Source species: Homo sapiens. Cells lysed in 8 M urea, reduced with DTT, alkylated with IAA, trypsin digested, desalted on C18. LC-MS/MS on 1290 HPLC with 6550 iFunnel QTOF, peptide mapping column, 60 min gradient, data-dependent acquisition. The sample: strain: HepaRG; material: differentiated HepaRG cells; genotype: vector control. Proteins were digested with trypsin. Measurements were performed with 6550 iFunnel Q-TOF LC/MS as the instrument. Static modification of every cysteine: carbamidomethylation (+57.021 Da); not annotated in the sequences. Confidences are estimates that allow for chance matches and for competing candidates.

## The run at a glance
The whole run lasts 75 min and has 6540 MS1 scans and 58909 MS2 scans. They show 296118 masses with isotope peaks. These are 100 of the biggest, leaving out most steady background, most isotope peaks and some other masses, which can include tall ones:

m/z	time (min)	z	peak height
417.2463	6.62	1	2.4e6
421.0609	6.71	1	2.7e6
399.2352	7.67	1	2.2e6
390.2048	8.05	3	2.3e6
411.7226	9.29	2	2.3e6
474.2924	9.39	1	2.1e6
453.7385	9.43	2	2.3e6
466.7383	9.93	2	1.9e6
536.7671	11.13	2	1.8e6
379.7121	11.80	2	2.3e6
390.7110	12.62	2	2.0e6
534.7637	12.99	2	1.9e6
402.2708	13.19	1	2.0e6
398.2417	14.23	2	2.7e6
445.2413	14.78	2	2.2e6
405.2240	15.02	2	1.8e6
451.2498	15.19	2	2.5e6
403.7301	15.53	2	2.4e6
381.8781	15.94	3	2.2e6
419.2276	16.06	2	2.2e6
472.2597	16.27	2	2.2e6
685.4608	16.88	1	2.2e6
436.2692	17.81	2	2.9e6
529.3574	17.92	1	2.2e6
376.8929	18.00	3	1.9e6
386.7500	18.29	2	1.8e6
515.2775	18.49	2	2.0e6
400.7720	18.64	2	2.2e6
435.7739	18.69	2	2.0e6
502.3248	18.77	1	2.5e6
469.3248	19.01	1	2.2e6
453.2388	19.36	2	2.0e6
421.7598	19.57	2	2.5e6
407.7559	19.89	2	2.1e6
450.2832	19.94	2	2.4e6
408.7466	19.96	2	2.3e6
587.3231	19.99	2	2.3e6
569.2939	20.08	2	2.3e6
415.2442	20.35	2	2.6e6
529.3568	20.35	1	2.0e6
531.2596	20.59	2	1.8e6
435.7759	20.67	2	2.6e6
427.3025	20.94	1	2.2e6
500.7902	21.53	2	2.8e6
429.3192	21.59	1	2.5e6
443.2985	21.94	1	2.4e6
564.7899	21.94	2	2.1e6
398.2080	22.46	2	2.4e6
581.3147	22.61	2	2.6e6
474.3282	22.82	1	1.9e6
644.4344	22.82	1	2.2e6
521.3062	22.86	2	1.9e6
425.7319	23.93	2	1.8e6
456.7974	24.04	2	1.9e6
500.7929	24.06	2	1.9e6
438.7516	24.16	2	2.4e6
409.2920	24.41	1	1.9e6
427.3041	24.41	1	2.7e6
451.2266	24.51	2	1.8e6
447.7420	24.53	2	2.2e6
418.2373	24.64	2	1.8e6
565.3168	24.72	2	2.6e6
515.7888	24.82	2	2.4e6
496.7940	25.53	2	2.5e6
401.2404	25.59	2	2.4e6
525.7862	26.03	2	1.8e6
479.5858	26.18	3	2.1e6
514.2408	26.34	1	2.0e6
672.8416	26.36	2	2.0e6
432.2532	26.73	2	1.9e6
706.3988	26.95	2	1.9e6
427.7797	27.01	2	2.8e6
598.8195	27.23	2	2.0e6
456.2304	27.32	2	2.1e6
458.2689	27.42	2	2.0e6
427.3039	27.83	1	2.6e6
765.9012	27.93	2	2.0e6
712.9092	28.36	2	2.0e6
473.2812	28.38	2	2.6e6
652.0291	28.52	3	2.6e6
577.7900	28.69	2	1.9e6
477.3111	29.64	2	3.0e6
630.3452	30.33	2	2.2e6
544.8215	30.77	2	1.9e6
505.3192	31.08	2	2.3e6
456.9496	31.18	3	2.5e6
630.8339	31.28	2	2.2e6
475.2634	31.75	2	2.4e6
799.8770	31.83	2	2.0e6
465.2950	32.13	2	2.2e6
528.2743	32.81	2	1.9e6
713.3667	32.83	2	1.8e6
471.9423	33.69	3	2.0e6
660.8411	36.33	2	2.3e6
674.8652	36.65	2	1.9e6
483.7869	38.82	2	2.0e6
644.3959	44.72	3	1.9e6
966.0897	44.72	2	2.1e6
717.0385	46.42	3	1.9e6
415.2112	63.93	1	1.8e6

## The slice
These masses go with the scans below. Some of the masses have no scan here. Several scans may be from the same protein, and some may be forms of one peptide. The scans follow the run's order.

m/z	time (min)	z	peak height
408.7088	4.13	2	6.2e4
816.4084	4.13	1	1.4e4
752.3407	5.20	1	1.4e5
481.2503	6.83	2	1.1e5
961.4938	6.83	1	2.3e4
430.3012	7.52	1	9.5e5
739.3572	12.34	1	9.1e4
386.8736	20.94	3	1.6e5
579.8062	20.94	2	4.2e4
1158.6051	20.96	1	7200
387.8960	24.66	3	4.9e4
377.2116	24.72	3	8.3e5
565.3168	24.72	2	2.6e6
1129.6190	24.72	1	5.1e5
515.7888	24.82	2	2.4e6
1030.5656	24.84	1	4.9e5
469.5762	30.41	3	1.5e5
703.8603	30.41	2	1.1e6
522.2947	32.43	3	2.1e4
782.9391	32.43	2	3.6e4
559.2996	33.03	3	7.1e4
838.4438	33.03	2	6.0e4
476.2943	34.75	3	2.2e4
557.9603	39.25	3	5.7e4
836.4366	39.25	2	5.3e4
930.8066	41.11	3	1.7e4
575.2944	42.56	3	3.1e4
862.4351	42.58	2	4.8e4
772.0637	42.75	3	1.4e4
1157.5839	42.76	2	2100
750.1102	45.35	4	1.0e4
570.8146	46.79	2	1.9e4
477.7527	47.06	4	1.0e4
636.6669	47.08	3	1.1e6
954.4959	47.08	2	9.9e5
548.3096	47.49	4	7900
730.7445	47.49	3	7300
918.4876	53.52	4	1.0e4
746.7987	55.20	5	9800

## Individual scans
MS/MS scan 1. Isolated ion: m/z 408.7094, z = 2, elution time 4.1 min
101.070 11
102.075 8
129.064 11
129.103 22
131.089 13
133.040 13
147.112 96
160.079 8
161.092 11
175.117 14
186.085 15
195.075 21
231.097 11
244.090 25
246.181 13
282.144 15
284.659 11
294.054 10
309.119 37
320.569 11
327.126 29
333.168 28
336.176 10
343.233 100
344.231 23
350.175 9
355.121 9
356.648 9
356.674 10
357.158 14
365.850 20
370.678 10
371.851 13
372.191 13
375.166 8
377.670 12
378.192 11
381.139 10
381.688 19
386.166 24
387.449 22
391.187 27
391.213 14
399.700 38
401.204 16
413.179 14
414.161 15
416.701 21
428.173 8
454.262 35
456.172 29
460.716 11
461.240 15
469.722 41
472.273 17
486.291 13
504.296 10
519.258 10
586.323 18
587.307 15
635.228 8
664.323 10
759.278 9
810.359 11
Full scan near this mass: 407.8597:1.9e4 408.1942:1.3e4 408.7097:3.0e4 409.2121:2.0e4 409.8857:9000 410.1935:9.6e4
Peptide call: ETNEPVK 99%
From: X-ray repair cross-complementing protein 6 (XRCC6, P12956)
Peak labels:
343.233  y3
147.112  y1
399.700  p-H2O++
454.262  y4-H2O
456.172  b4-H2O
327.126  b3-H2O
129.103  y1-H2O
586.323  y5
472.273  y4
246.181  y2
231.097  b2
284.659  y5-H2O++

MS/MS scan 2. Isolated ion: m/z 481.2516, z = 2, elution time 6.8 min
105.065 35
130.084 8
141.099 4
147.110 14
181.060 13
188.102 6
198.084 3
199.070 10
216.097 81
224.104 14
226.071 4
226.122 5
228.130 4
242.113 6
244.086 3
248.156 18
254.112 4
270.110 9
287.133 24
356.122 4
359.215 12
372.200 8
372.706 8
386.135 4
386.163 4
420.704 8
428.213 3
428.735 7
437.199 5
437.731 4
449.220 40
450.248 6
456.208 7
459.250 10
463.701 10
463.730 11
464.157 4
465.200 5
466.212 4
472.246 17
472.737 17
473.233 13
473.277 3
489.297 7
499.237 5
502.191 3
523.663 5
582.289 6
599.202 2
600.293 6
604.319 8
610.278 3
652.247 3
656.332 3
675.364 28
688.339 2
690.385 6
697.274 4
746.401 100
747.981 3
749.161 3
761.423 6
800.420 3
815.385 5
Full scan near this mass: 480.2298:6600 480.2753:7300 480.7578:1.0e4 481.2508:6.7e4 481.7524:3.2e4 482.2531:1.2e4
Peptide call: SQAADQITK 99%
From: Succinate--CoA ligase [GDP-forming] subunit beta, mitochondrial (SUCLG2, Q96I99)
Peak labels:
746.401  y7
216.097  b2
675.364  y6
287.133  b3
248.156  y2
472.737  p-NH3++
472.246  p-H2O++
147.110  y1
199.070  b2-NH3
270.110  b3-NH3
130.084  y1-NH3
604.319  y5
428.735  y8-H2O++
489.297  y4
188.102  a2
815.385  b8
437.731  y8++
386.163  QAAD internal
198.084  b2-H2O
428.213  ADQI internal

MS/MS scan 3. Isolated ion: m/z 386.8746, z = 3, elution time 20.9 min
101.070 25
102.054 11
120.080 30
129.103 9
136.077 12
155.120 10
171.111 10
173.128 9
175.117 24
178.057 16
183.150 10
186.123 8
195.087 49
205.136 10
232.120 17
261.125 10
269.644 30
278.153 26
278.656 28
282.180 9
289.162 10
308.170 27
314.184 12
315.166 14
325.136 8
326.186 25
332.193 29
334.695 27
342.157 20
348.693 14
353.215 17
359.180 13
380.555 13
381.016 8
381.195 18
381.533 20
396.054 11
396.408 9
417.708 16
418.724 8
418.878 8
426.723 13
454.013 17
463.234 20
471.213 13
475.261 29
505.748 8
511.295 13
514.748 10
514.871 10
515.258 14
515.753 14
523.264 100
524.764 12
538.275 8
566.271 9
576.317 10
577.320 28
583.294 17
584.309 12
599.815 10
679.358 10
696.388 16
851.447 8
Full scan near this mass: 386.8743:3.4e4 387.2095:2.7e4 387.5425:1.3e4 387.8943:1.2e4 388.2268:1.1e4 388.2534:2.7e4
Peptide call: IGHFQLMQGK 99%
From: Isovaleryl-CoA dehydrogenase, mitochondrial (IVD, P26440)
Peak labels:
523.264  y9++
120.080  F immonium
332.193  y3
308.170  b3
101.070  Q immonium
381.533  p-NH3+++ isotope
342.157  GHF internal
463.234  y4
381.195  p-NH3+++
583.294  b5
232.120  y4++
696.388  b6
417.708  y7-NH3++
315.166  y3-NH3
348.693  b6++
314.184  y3-H2O
576.317  y5
514.748  y9-NH3++
171.111  b2
679.358  b6-NH3
566.271  b5-NH3
129.103  y1-H2O
851.447  y7
186.123  y2-H2O

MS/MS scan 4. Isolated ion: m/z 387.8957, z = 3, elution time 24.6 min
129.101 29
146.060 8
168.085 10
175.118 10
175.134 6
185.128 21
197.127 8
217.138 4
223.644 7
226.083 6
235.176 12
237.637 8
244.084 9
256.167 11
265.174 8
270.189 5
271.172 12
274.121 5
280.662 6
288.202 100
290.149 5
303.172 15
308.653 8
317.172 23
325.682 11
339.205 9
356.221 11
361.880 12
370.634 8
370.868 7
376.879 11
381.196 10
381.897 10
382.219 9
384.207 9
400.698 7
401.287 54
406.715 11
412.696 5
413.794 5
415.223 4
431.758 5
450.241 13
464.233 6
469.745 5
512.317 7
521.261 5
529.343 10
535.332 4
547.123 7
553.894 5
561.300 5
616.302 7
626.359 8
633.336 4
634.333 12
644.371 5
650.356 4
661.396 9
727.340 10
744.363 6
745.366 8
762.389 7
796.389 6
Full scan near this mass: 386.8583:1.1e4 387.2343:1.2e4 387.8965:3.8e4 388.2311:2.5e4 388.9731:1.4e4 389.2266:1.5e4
Peptide call: LAK[+43.0058]YNQLLR 50%; or [+43.0058]-LAKYNQLLR 40%
The site of the modification is ambiguous.
From: Alpha-enolase (ENO1, P06733)
Peak labels, assuming the first:
288.202  y2
401.287  y3
317.172  b5++
185.128  b2
271.172  y2-NH3
381.897  p-H2O+++
529.343  y4
175.118  y1
381.196  b6++
382.219  p-NH3+++
339.205  b3-NH3
265.174  y4++
626.359  y5-NH3
308.653  b5-NH3++
512.317  y4-NH3
616.302  b5-NH3
744.363  b6-NH3
270.189  y2-H2O
633.336  b5

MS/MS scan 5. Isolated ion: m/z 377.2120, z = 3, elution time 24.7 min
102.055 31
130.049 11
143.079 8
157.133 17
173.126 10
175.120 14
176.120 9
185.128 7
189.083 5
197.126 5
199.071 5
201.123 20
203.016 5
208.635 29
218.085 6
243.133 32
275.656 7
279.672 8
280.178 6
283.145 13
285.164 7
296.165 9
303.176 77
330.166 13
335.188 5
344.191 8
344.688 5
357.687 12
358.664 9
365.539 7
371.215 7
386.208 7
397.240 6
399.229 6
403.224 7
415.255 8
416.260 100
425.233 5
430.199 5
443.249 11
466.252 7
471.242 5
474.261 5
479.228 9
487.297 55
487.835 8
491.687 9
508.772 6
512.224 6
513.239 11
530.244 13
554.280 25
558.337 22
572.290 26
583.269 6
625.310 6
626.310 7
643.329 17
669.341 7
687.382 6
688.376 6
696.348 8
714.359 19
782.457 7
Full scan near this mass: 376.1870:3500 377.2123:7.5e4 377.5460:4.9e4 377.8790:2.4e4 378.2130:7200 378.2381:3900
Peptide call: LSELEAALQR 99%
From: Keratin, type II cytoskeletal 8 (KRT8, P05787) (or a close relative)
Peak labels:
416.260  y3
303.176  y2
487.297  y4
243.133  EL internal
102.055  E immonium
208.635  y3++
572.290  b5
554.280  b5-H2O
558.337  y5
201.123  b2
714.359  b7
157.133  AL-CO internal
643.329  b6
175.120  y1
330.166  b3
443.249  b4
173.126  a2
279.672  y5++
696.348  b7-H2O
415.255  a4
344.191  y6++
185.128  AL internal
782.457  y7-H2O
285.164  y2-H2O
625.310  b6-H2O
399.229  y3-NH3
508.772  y9++
687.382  y6
425.233  b4-H2O
335.188  y6-H2O++

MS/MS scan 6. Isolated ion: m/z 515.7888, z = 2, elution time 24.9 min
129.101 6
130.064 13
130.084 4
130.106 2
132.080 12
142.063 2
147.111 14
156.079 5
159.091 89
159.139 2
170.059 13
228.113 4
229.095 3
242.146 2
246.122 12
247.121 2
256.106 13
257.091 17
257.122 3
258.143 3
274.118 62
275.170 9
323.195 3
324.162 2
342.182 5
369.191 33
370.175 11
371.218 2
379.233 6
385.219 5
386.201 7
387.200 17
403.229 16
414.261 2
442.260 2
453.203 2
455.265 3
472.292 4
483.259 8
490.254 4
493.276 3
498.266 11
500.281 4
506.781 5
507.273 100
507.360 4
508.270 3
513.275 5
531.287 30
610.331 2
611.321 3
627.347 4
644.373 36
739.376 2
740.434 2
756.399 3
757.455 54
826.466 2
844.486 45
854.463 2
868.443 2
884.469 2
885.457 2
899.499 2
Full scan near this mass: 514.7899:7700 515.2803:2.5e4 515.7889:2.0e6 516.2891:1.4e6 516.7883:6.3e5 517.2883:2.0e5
Peptide call: WSLLQQQK 99%
From: Keratin, type II cytoskeletal 8 (KRT8, P05787) (or a close relative)
Peak labels:
507.273  p-NH3++
159.091  W immonium
274.118  b2
757.455  y6
844.486  y7
644.373  y5
369.191  b3-H2O
531.287  y4
387.200  b3
403.229  y3
147.111  y1
256.106  b2-H2O
246.122  a2
498.266  LQQQ internal
275.170  y2
386.201  y3-NH3
379.233  y6++
129.101  y1-H2O
506.781  p-H2O++
513.275  y4-H2O
385.219  y3-H2O
472.292  a4
627.347  y5-NH3
130.084  y1-NH3
500.281  b4
257.122  QQ internal
258.143  y2-NH3
611.321  b5-NH3
756.399  b6
739.376  b6-NH3
884.469  b7
610.331  b5-H2O
826.466  y7-H2O
740.434  y6-NH3

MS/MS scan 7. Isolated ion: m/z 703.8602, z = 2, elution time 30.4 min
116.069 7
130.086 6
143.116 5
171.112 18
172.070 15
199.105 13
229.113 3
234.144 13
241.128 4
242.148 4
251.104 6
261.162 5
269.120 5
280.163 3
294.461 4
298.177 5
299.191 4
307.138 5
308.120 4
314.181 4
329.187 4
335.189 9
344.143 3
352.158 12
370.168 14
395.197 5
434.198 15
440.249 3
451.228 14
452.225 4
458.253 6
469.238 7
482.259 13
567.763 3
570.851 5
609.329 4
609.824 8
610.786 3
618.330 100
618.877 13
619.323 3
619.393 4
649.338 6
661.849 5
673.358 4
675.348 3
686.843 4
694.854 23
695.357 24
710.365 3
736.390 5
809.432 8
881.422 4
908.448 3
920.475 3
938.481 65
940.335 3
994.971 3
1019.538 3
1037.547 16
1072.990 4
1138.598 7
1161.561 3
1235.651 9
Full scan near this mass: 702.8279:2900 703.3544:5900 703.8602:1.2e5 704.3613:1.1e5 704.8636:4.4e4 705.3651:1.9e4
Peptide call: GNPTVEVDLFTSK 99%
From: Alpha-enolase (ENO1, P06733)
Peak labels:
618.330  y11++
938.481  y8
695.357  p-NH3++
694.854  p-H2O++
171.112  PT-CO internal
1037.547  y9
172.070  b2
370.168  b4
451.228  b5-H2O
234.144  y2
482.259  y4
199.105  PT internal
352.158  b4-H2O
335.189  y3
1235.651  y11
809.432  y7
609.824  y11-NH3++
1138.598  y10
469.238  b5
130.086  y1-NH3
298.177  PTV internal
269.120  b3
241.128  a3
609.329  y11-H2O++
675.348  y12++
710.365  y6
1019.538  y9-H2O
908.448  b9-NH3
920.475  y8-H2O
344.143  EVD internal
280.163  PTV-H2O internal

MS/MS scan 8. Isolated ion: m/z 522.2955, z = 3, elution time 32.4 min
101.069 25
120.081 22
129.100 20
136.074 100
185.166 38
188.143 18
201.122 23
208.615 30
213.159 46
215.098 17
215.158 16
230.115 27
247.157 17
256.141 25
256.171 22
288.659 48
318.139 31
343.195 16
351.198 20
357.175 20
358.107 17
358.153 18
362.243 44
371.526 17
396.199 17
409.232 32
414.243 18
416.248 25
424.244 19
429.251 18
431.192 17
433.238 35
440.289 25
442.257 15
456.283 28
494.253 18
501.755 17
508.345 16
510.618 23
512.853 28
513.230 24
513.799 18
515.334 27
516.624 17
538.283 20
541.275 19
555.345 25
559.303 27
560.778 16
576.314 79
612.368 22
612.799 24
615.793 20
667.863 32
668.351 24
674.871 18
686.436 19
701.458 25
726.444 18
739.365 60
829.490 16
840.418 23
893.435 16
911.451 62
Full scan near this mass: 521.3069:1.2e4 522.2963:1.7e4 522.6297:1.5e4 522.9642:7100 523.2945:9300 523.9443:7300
Peptide call: VLTQLVATYPQGFK 99%
From: Cytochrome P450 4F2 (CYP4F2, P78329) (or a close relative)
Peak labels:
136.074  Y immonium
576.314  y5
911.451  y8
739.365  y6
288.659  y5++
213.159  b2
185.166  a2
667.863  y12-H2O++
101.069  Q immonium
555.345  b5
668.351  y12-NH3++
840.418  y7
120.081  F immonium
351.198  y3
129.100  y1-H2O
424.244  b4-H2O
516.624  p-NH3+++
893.435  y8-H2O
343.195  LTQ internal
442.257  b4

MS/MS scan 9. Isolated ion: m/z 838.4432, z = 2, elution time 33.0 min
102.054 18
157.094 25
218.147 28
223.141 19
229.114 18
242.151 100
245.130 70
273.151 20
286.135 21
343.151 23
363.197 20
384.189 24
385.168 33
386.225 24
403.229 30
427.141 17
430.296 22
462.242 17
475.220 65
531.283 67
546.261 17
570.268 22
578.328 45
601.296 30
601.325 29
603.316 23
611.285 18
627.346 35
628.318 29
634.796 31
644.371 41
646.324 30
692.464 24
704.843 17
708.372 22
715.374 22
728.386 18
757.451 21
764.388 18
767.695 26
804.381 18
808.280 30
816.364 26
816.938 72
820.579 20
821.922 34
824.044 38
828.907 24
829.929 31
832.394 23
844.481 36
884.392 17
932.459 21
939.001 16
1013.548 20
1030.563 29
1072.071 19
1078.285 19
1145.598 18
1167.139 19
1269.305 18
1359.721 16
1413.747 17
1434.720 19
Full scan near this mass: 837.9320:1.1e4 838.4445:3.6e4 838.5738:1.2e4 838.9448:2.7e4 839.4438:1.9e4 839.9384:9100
Compared with scan 6, this peptide measures about 645.31 Da heavier. The peaks in common include scan 6's y3, y4, y5, y6 and y7. Moved by the same mass: that scan's b4 to 1145.598 (b9 here).
Peptide call: MLETK[+43.0058]WSLLQQQK 90%
From: Keratin, type II cytoskeletal 8 (KRT8, P05787) (or a close relative)
Peak labels:
245.130  b2
531.283  y4
475.220  b4
644.371  y5
844.481  y7
627.346  y5-NH3
829.929  p-NH3++
403.229  y3
646.324  b5
628.318  b5-H2O
1030.563  y8
832.394  b6
757.451  y6
1013.548  y8-NH3
1145.598  b9
102.054  E immonium
1413.747  y11-H2O
546.261  TK[+43.0058]WS internal

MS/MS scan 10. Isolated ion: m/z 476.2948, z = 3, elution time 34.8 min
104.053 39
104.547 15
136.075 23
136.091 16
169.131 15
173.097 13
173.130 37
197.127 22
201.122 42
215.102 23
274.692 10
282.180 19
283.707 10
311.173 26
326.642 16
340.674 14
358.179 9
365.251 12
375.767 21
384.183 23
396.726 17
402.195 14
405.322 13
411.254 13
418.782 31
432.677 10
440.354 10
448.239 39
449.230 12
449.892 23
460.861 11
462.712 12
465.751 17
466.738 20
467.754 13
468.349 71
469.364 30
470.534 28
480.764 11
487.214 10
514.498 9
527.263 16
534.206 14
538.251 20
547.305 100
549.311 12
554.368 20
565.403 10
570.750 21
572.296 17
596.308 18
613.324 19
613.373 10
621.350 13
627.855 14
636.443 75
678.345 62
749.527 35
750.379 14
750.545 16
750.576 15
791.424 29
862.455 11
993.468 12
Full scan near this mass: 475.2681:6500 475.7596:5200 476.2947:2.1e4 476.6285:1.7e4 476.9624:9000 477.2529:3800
Peptide call: KILIPALMVTAEK 99%
From: Bifunctional epoxide hydrolase 2 (EPHX2, P34913)
Peak labels:
547.305  y5
636.443  b6
468.349  b4
678.345  y6
448.239  y4
104.053  M immonium
749.527  b7
791.424  y7
282.180  IPA internal
169.131  b3-H2O++
862.455  y8
440.354  a4
274.692  b5-NH3++
565.403  b5

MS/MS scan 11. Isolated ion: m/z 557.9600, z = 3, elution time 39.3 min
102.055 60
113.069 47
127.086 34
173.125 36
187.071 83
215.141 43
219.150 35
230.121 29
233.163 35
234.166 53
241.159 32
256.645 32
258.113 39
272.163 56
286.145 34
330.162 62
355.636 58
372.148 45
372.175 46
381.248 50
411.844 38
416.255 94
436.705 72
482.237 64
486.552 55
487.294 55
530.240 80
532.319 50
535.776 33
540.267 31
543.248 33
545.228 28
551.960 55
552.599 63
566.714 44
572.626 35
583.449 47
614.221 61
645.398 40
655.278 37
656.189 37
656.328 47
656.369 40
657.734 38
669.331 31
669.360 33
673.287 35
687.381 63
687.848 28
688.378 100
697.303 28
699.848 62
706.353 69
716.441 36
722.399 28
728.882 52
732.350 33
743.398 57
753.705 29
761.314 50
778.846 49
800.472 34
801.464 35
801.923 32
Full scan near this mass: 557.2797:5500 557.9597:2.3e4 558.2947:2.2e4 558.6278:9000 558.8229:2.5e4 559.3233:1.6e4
Against scan 5, this peptide measures about 542.24 Da heavier. Recurring here: that scan's y3, y4 and y6.
Peptide call: DANAK[+43.0058]LSELEAALQR 85%
From: Keratin, type II cytoskeletal 8 (KRT8, P05787) (or a close relative)
Peak labels:
416.255  y3
187.071  b2
436.705  b8++
687.381  y6
330.162  LSE internal
102.055  E immonium
743.398  y13++
487.294  y4
551.960  p-H2O+++
656.328  b6
372.175  ELE internal
372.148  b4
286.145  y2-NH3
669.360  y6-H2O
543.248  b5

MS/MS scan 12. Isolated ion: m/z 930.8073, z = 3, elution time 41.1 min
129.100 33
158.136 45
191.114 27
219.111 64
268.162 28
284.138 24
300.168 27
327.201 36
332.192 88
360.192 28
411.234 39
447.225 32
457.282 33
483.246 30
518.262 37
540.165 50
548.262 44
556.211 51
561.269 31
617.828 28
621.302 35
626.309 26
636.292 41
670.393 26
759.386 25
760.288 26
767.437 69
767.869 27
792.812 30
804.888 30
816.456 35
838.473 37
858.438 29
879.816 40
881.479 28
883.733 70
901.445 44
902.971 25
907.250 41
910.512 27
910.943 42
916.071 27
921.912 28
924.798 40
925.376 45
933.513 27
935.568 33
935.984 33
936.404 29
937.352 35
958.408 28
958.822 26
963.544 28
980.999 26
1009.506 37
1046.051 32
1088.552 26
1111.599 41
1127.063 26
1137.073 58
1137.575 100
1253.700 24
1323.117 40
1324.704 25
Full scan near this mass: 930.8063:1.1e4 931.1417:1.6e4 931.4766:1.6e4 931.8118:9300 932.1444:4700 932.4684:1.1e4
Peptide call: unknown

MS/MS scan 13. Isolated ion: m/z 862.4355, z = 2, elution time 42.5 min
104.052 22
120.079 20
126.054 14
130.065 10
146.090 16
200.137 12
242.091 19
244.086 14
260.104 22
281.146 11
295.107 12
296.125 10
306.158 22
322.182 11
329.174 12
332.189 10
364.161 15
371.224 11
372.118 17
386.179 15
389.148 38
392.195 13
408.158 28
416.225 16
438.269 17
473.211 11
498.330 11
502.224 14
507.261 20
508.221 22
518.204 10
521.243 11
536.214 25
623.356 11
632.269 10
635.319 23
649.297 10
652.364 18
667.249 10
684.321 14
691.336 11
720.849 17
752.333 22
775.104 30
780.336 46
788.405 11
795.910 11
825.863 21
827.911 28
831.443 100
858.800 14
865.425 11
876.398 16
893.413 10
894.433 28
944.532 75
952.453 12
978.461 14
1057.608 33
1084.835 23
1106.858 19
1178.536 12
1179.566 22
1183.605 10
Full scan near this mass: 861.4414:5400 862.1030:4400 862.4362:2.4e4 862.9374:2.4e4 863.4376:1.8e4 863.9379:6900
Peptide call: MQEFMILPVGAANFR 99%
From: Alpha-enolase (ENO1, P06733)
Peak labels:
831.443  y8
944.532  y9
780.336  b6
389.148  b3
1057.608  y10
408.158  EFM internal
536.214  b4
635.319  y6
104.052  M immonium
508.221  a4
260.104  b2
507.261  y4
120.079  F immonium
242.091  b2-H2O
372.118  b3-NH3
416.225  y8++
876.398  b7-NH3
392.195  FMI internal
788.405  y14-NH3++
322.182  y2
865.425  a7
893.413  b7
518.204  b4-H2O
667.249  b5

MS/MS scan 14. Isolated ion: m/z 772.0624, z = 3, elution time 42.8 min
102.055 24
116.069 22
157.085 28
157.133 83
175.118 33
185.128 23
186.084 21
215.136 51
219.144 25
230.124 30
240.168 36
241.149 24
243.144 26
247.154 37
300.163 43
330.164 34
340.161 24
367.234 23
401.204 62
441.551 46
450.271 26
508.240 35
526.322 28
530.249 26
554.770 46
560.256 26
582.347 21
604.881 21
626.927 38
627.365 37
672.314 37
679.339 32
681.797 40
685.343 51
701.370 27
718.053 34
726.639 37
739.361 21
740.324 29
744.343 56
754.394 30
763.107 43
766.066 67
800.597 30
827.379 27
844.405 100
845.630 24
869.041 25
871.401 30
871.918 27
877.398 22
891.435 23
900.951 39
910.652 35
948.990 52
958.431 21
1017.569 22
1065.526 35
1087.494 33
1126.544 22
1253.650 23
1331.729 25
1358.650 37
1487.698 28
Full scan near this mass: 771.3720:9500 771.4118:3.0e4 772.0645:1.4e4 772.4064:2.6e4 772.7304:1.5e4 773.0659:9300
Peptide call: LATDLLSLMPSLTSGEVAHCAK 90%
From: FAST kinase domain-containing protein 4 (TBRG4, Q969Z0)
Peak labels:
844.405  y16++
157.133  a2
766.066  p-H2O+++
401.204  b4
744.343  y14++
948.990  y18-NH3++
685.343  y6
900.951  y17++
627.365  b6
1065.526  y20++
330.164  TDL internal
871.401  y8
1487.698  y14
530.249  y10++
102.055  E immonium
185.128  b2
958.431  y9

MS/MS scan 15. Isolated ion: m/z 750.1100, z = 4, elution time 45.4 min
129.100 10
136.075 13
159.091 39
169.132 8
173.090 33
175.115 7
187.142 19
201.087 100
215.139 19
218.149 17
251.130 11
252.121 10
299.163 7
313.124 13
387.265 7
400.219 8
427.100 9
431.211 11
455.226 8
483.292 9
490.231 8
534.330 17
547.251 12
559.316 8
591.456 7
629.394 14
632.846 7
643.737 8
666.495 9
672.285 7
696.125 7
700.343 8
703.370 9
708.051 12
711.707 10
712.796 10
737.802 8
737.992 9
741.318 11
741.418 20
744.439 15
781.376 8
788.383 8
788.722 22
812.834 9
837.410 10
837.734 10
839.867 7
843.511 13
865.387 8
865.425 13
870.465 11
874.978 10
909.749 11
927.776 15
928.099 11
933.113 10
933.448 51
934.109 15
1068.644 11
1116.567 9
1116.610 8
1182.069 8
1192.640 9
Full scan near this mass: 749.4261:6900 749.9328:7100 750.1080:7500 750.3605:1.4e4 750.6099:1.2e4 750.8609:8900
Peptide call: AEADTFMFEGHDTTASGLSWVLYHLAK 90%
From: Cytochrome P450 4F2 (CYP4F2, P78329) (or a close relative)
Peak labels:
201.087  b2
159.091  W immonium
173.090  a2
788.722  y21+++ isotope
218.149  y2
744.439  y6
136.075  Y immonium
843.511  y7
933.113  y25+++
837.410  y22+++
812.834  b15++
1116.567  y20++
1116.610  y9
788.383  y21+++
1182.069  y21++

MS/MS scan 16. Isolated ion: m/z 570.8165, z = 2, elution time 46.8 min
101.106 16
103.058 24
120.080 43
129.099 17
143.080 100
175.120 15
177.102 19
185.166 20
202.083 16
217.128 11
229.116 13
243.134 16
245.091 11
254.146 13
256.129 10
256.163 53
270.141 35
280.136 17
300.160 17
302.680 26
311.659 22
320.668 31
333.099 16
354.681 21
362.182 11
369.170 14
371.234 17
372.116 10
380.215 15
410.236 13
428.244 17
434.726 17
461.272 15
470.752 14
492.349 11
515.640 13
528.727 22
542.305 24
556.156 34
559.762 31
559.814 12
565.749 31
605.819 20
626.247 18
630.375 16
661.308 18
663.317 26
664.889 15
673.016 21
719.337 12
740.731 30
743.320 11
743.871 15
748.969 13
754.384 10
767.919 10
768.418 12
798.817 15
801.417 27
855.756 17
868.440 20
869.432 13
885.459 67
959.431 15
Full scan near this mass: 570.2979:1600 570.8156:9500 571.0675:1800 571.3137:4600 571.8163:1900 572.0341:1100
Peptide call: [+43.0058]-VLPGVDALSNI 30%
From: Phosphoglycerate kinase 1 (PGK1, P00558), if the peptide is right
Peak labels:
143.080  b1
885.459  y9
256.163  b2
868.440  y9-NH3
428.244  y4-H2O
410.236  b4
229.116  y2-NH3

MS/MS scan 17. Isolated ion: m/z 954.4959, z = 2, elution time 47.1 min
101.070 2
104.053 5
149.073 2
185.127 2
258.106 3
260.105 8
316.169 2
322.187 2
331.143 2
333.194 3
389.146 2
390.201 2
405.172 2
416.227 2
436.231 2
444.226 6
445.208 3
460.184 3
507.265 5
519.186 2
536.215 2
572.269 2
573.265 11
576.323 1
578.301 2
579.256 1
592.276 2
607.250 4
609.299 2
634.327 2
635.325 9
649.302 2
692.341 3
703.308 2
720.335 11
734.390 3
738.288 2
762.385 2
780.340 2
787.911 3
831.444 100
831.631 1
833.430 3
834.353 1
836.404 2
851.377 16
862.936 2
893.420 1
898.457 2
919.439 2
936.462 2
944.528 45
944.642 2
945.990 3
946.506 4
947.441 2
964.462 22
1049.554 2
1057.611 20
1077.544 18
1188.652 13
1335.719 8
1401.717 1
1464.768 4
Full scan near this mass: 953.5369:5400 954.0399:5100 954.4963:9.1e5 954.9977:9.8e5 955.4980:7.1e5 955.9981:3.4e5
Compared with scan 13, the neutral mass is about 184.12 Da heavier. Recurring here: scan 13's y2, y4, y6, y8, y8++, y9 and y10. Moved by the same mass: that scan's b2 to 444.226 (b4 here), b3 to 573.265 (b5 here), b4 to 720.335 (b6 here), b5 to 851.377 (b7 here), b6 to 964.462 (b8 here).
Peptide call: LAMQEFMILPVGAANFR 99%
From: Alpha-enolase (ENO1, P06733)
Peak labels:
831.444  y8
944.528  y9
964.462  b8
1057.611  y10
1077.544  b9
851.377  b7
1188.652  y11
573.265  b5
720.335  b6
635.325  y6
260.105  MQ internal
1335.719  y12
444.226  b4
507.265  y4
104.053  M immonium
1464.768  y13
692.341  a6
460.184  AMQE internal
258.106  QE internal
787.911  y14-H2O++
945.990  p-NH3++
734.390  y7
101.070  Q immonium
936.462  a8
436.231  y3
703.308  b6-NH3
185.127  b2
1049.554  a9
389.146  MQE internal
536.215  MQEF internal
316.169  b3
331.143  AMQ internal
578.301  y5
405.172  QEF internal
416.227  y8++
322.187  y2
947.441  b8-NH3
1401.717  b13
834.353  b7-NH3

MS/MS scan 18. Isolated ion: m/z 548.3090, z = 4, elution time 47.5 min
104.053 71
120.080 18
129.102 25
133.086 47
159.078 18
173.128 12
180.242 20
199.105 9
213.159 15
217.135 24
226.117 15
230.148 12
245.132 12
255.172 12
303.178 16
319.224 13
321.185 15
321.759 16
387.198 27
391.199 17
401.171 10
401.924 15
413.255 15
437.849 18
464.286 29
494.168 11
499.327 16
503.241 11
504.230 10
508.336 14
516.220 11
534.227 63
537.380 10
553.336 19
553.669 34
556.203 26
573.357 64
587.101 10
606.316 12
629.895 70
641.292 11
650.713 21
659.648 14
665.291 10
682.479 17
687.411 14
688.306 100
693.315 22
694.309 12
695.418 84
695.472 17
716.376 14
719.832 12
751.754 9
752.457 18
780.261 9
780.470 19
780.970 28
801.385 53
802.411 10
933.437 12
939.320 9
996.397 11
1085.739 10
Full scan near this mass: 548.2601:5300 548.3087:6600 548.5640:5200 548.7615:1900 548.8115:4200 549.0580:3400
Peptide call: RFDDPGLMLMGFKPLVLLK 90%
From: X-ray repair cross-complementing protein 6 (XRCC6, P12956)
Peak labels:
688.306  b6
695.418  y12++
104.053  M immonium
629.895  y11++
573.357  y10++
534.227  b4
801.385  b7
780.970  y14++ isotope
129.102  y1-H2O
217.135  LM-CO internal
780.470  y14++
120.080  F immonium
682.479  y6
499.327  y9-NH3++
213.159  LV internal
245.132  LM internal
516.220  b4-H2O

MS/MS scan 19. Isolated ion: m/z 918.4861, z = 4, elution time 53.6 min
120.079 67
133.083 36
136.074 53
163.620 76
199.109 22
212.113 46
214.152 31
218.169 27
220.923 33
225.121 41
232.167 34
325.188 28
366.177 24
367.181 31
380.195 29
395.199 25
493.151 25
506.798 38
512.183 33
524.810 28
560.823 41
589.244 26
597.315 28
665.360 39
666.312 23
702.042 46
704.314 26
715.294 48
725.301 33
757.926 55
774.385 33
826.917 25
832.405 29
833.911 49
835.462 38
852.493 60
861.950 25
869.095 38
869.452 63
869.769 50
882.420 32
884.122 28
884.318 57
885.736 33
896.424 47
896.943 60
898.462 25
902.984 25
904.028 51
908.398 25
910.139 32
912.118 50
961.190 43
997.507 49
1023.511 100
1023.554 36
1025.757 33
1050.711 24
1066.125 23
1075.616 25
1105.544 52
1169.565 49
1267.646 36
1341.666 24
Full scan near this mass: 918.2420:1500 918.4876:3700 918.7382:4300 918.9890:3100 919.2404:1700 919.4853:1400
Peptide call: QLGNLGVLGITAPVQYGGSGLGYLEHVLVMEEISR picked at isotope +1 30%; or QLGNLGVLGITAPVQ[+0.9840]YGGSGLGYLEHVLVMEEISR 20%
Deamidation and a 13C precursor both add about 1 Da.
From: Isovaleryl-CoA dehydrogenase, mitochondrial (IVD, P26440), if the peptide is right
Peak labels, assuming the first:
1023.511  y19++
852.493  b9
136.074  Y immonium
225.121  b2-NH3
665.360  b7-NH3
835.462  b9-NH3
214.152  a2
395.199  b4-H2O
1341.666  y11

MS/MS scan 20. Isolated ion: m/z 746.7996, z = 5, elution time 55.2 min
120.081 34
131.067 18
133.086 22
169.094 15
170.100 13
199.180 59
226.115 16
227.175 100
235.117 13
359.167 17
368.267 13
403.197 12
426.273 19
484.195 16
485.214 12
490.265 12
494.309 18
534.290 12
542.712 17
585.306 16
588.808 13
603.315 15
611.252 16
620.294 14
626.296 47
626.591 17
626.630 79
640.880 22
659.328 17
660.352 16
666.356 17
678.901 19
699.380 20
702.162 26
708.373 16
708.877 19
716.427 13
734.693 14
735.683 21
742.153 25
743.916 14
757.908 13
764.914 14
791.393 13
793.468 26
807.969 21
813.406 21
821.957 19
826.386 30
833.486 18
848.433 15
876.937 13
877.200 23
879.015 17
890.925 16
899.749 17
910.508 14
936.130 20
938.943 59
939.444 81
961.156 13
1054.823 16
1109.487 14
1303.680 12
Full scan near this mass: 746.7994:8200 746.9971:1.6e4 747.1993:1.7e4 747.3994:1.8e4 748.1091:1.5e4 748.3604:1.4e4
Peptide call: ILIPALMVTAEKDFVLVPQMSQHMEDWIPHLK 60%
From: Bifunctional epoxide hydrolase 2 (EPHX2, P34913), if the peptide is right
Peak labels:
227.175  b2
939.444  y15++ isotope
626.630  y15+++ isotope
938.943  y15++
199.180  a2
626.296  y15+++
120.081  F immonium
826.386  y13++
793.468  y6
640.880  b12++
494.309  y4
659.328  y16+++
484.195  MSQH internal
490.265  KDFV internal
403.197  MVTA internal

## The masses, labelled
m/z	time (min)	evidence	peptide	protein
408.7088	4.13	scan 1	ETNEPVK	XRCC6
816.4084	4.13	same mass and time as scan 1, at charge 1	ETNEPVK	XRCC6
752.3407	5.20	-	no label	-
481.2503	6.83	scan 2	SQAADQITK	SUCLG2
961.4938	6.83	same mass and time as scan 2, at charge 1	SQAADQITK	SUCLG2
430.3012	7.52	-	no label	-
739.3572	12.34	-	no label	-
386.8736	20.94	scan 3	IGHFQLMQGK	IVD
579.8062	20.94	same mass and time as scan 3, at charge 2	IGHFQLMQGK	IVD
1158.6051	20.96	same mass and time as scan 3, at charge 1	IGHFQLMQGK	IVD
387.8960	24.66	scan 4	LAK[+43.0058]YNQLLR (site uncertain)	ENO1
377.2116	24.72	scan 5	LSELEAALQR	KRT8 (or a close relative)
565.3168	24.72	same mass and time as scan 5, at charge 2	LSELEAALQR	KRT8 (or a close relative)
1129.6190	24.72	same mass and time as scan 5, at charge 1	LSELEAALQR	KRT8 (or a close relative)
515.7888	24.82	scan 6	WSLLQQQK	KRT8 (or a close relative)
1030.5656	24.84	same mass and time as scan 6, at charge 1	WSLLQQQK	KRT8 (or a close relative)
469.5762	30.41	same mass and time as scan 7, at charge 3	GNPTVEVDLFTSK	ENO1
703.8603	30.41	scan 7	GNPTVEVDLFTSK	ENO1
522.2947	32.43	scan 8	VLTQLVATYPQGFK	CYP4F2 (or a close relative)
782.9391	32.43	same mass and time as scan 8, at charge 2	VLTQLVATYPQGFK	CYP4F2 (or a close relative)
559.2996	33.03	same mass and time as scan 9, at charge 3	MLETK[+43.0058]WSLLQQQK	KRT8 (or a close relative)
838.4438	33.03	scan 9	MLETK[+43.0058]WSLLQQQK	KRT8 (or a close relative)
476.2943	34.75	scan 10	KILIPALMVTAEK	EPHX2
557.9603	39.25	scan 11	DANAK[+43.0058]LSELEAALQR	KRT8 (or a close relative)
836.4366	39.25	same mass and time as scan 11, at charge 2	DANAK[+43.0058]LSELEAALQR	KRT8 (or a close relative)
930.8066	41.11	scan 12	no label	-
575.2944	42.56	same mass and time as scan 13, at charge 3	MQEFMILPVGAANFR	ENO1
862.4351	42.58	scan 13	MQEFMILPVGAANFR	ENO1
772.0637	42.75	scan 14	LATDLLSLMPSLTSGEVAHCAK	TBRG4
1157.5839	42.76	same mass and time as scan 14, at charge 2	LATDLLSLMPSLTSGEVAHCAK	TBRG4
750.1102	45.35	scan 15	AEADTFMFEGHDTTASGLSWVLYHLAK	CYP4F2 (or a close relative)
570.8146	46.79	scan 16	[+43.0058]-VLPGVDALSNI (only a guess)	PGK1, if the peptide is right
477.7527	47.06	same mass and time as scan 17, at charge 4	LAMQEFMILPVGAANFR	ENO1
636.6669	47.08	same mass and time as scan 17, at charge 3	LAMQEFMILPVGAANFR	ENO1
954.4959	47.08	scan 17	LAMQEFMILPVGAANFR	ENO1
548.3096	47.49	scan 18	RFDDPGLMLMGFKPLVLLK	XRCC6
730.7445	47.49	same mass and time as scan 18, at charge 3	RFDDPGLMLMGFKPLVLLK	XRCC6
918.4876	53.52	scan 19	QLGNLGVLGITAPVQYGGSGLGYLEHVLVMEEISR picked at isotope +1 (only a guess)	IVD, if the peptide is right
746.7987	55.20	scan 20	ILIPALMVTAEKDFVLVPQMSQHMEDWIPHLK (uncertain)	EPHX2, if the peptide is right

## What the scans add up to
- Scans 1 and 18: 2 peptides of X-ray repair cross-complementing protein 6 (XRCC6, P12956). These scans cover residues 291-297 and 339-357 of its 609 residues.
- Scans 4, 7, 13 and 17: 4 peptides of Alpha-enolase (ENO1, P06733). These scans cover residues 16-28, 163-179 and 404-412 of its 434 residues.
- Scans 5, 6, 9 and 11: 4 peptides of Keratin, type II cytoskeletal 8 (KRT8, P05787). These scans cover residues 118-130 and 348-362 of its 483 residues.
- Scans 8 and 15: 2 peptides of Cytochrome P450 4F2 (CYP4F2, P78329). These scans cover residues 76-89 and 320-346 of its 520 residues. Each could also come from a close relative.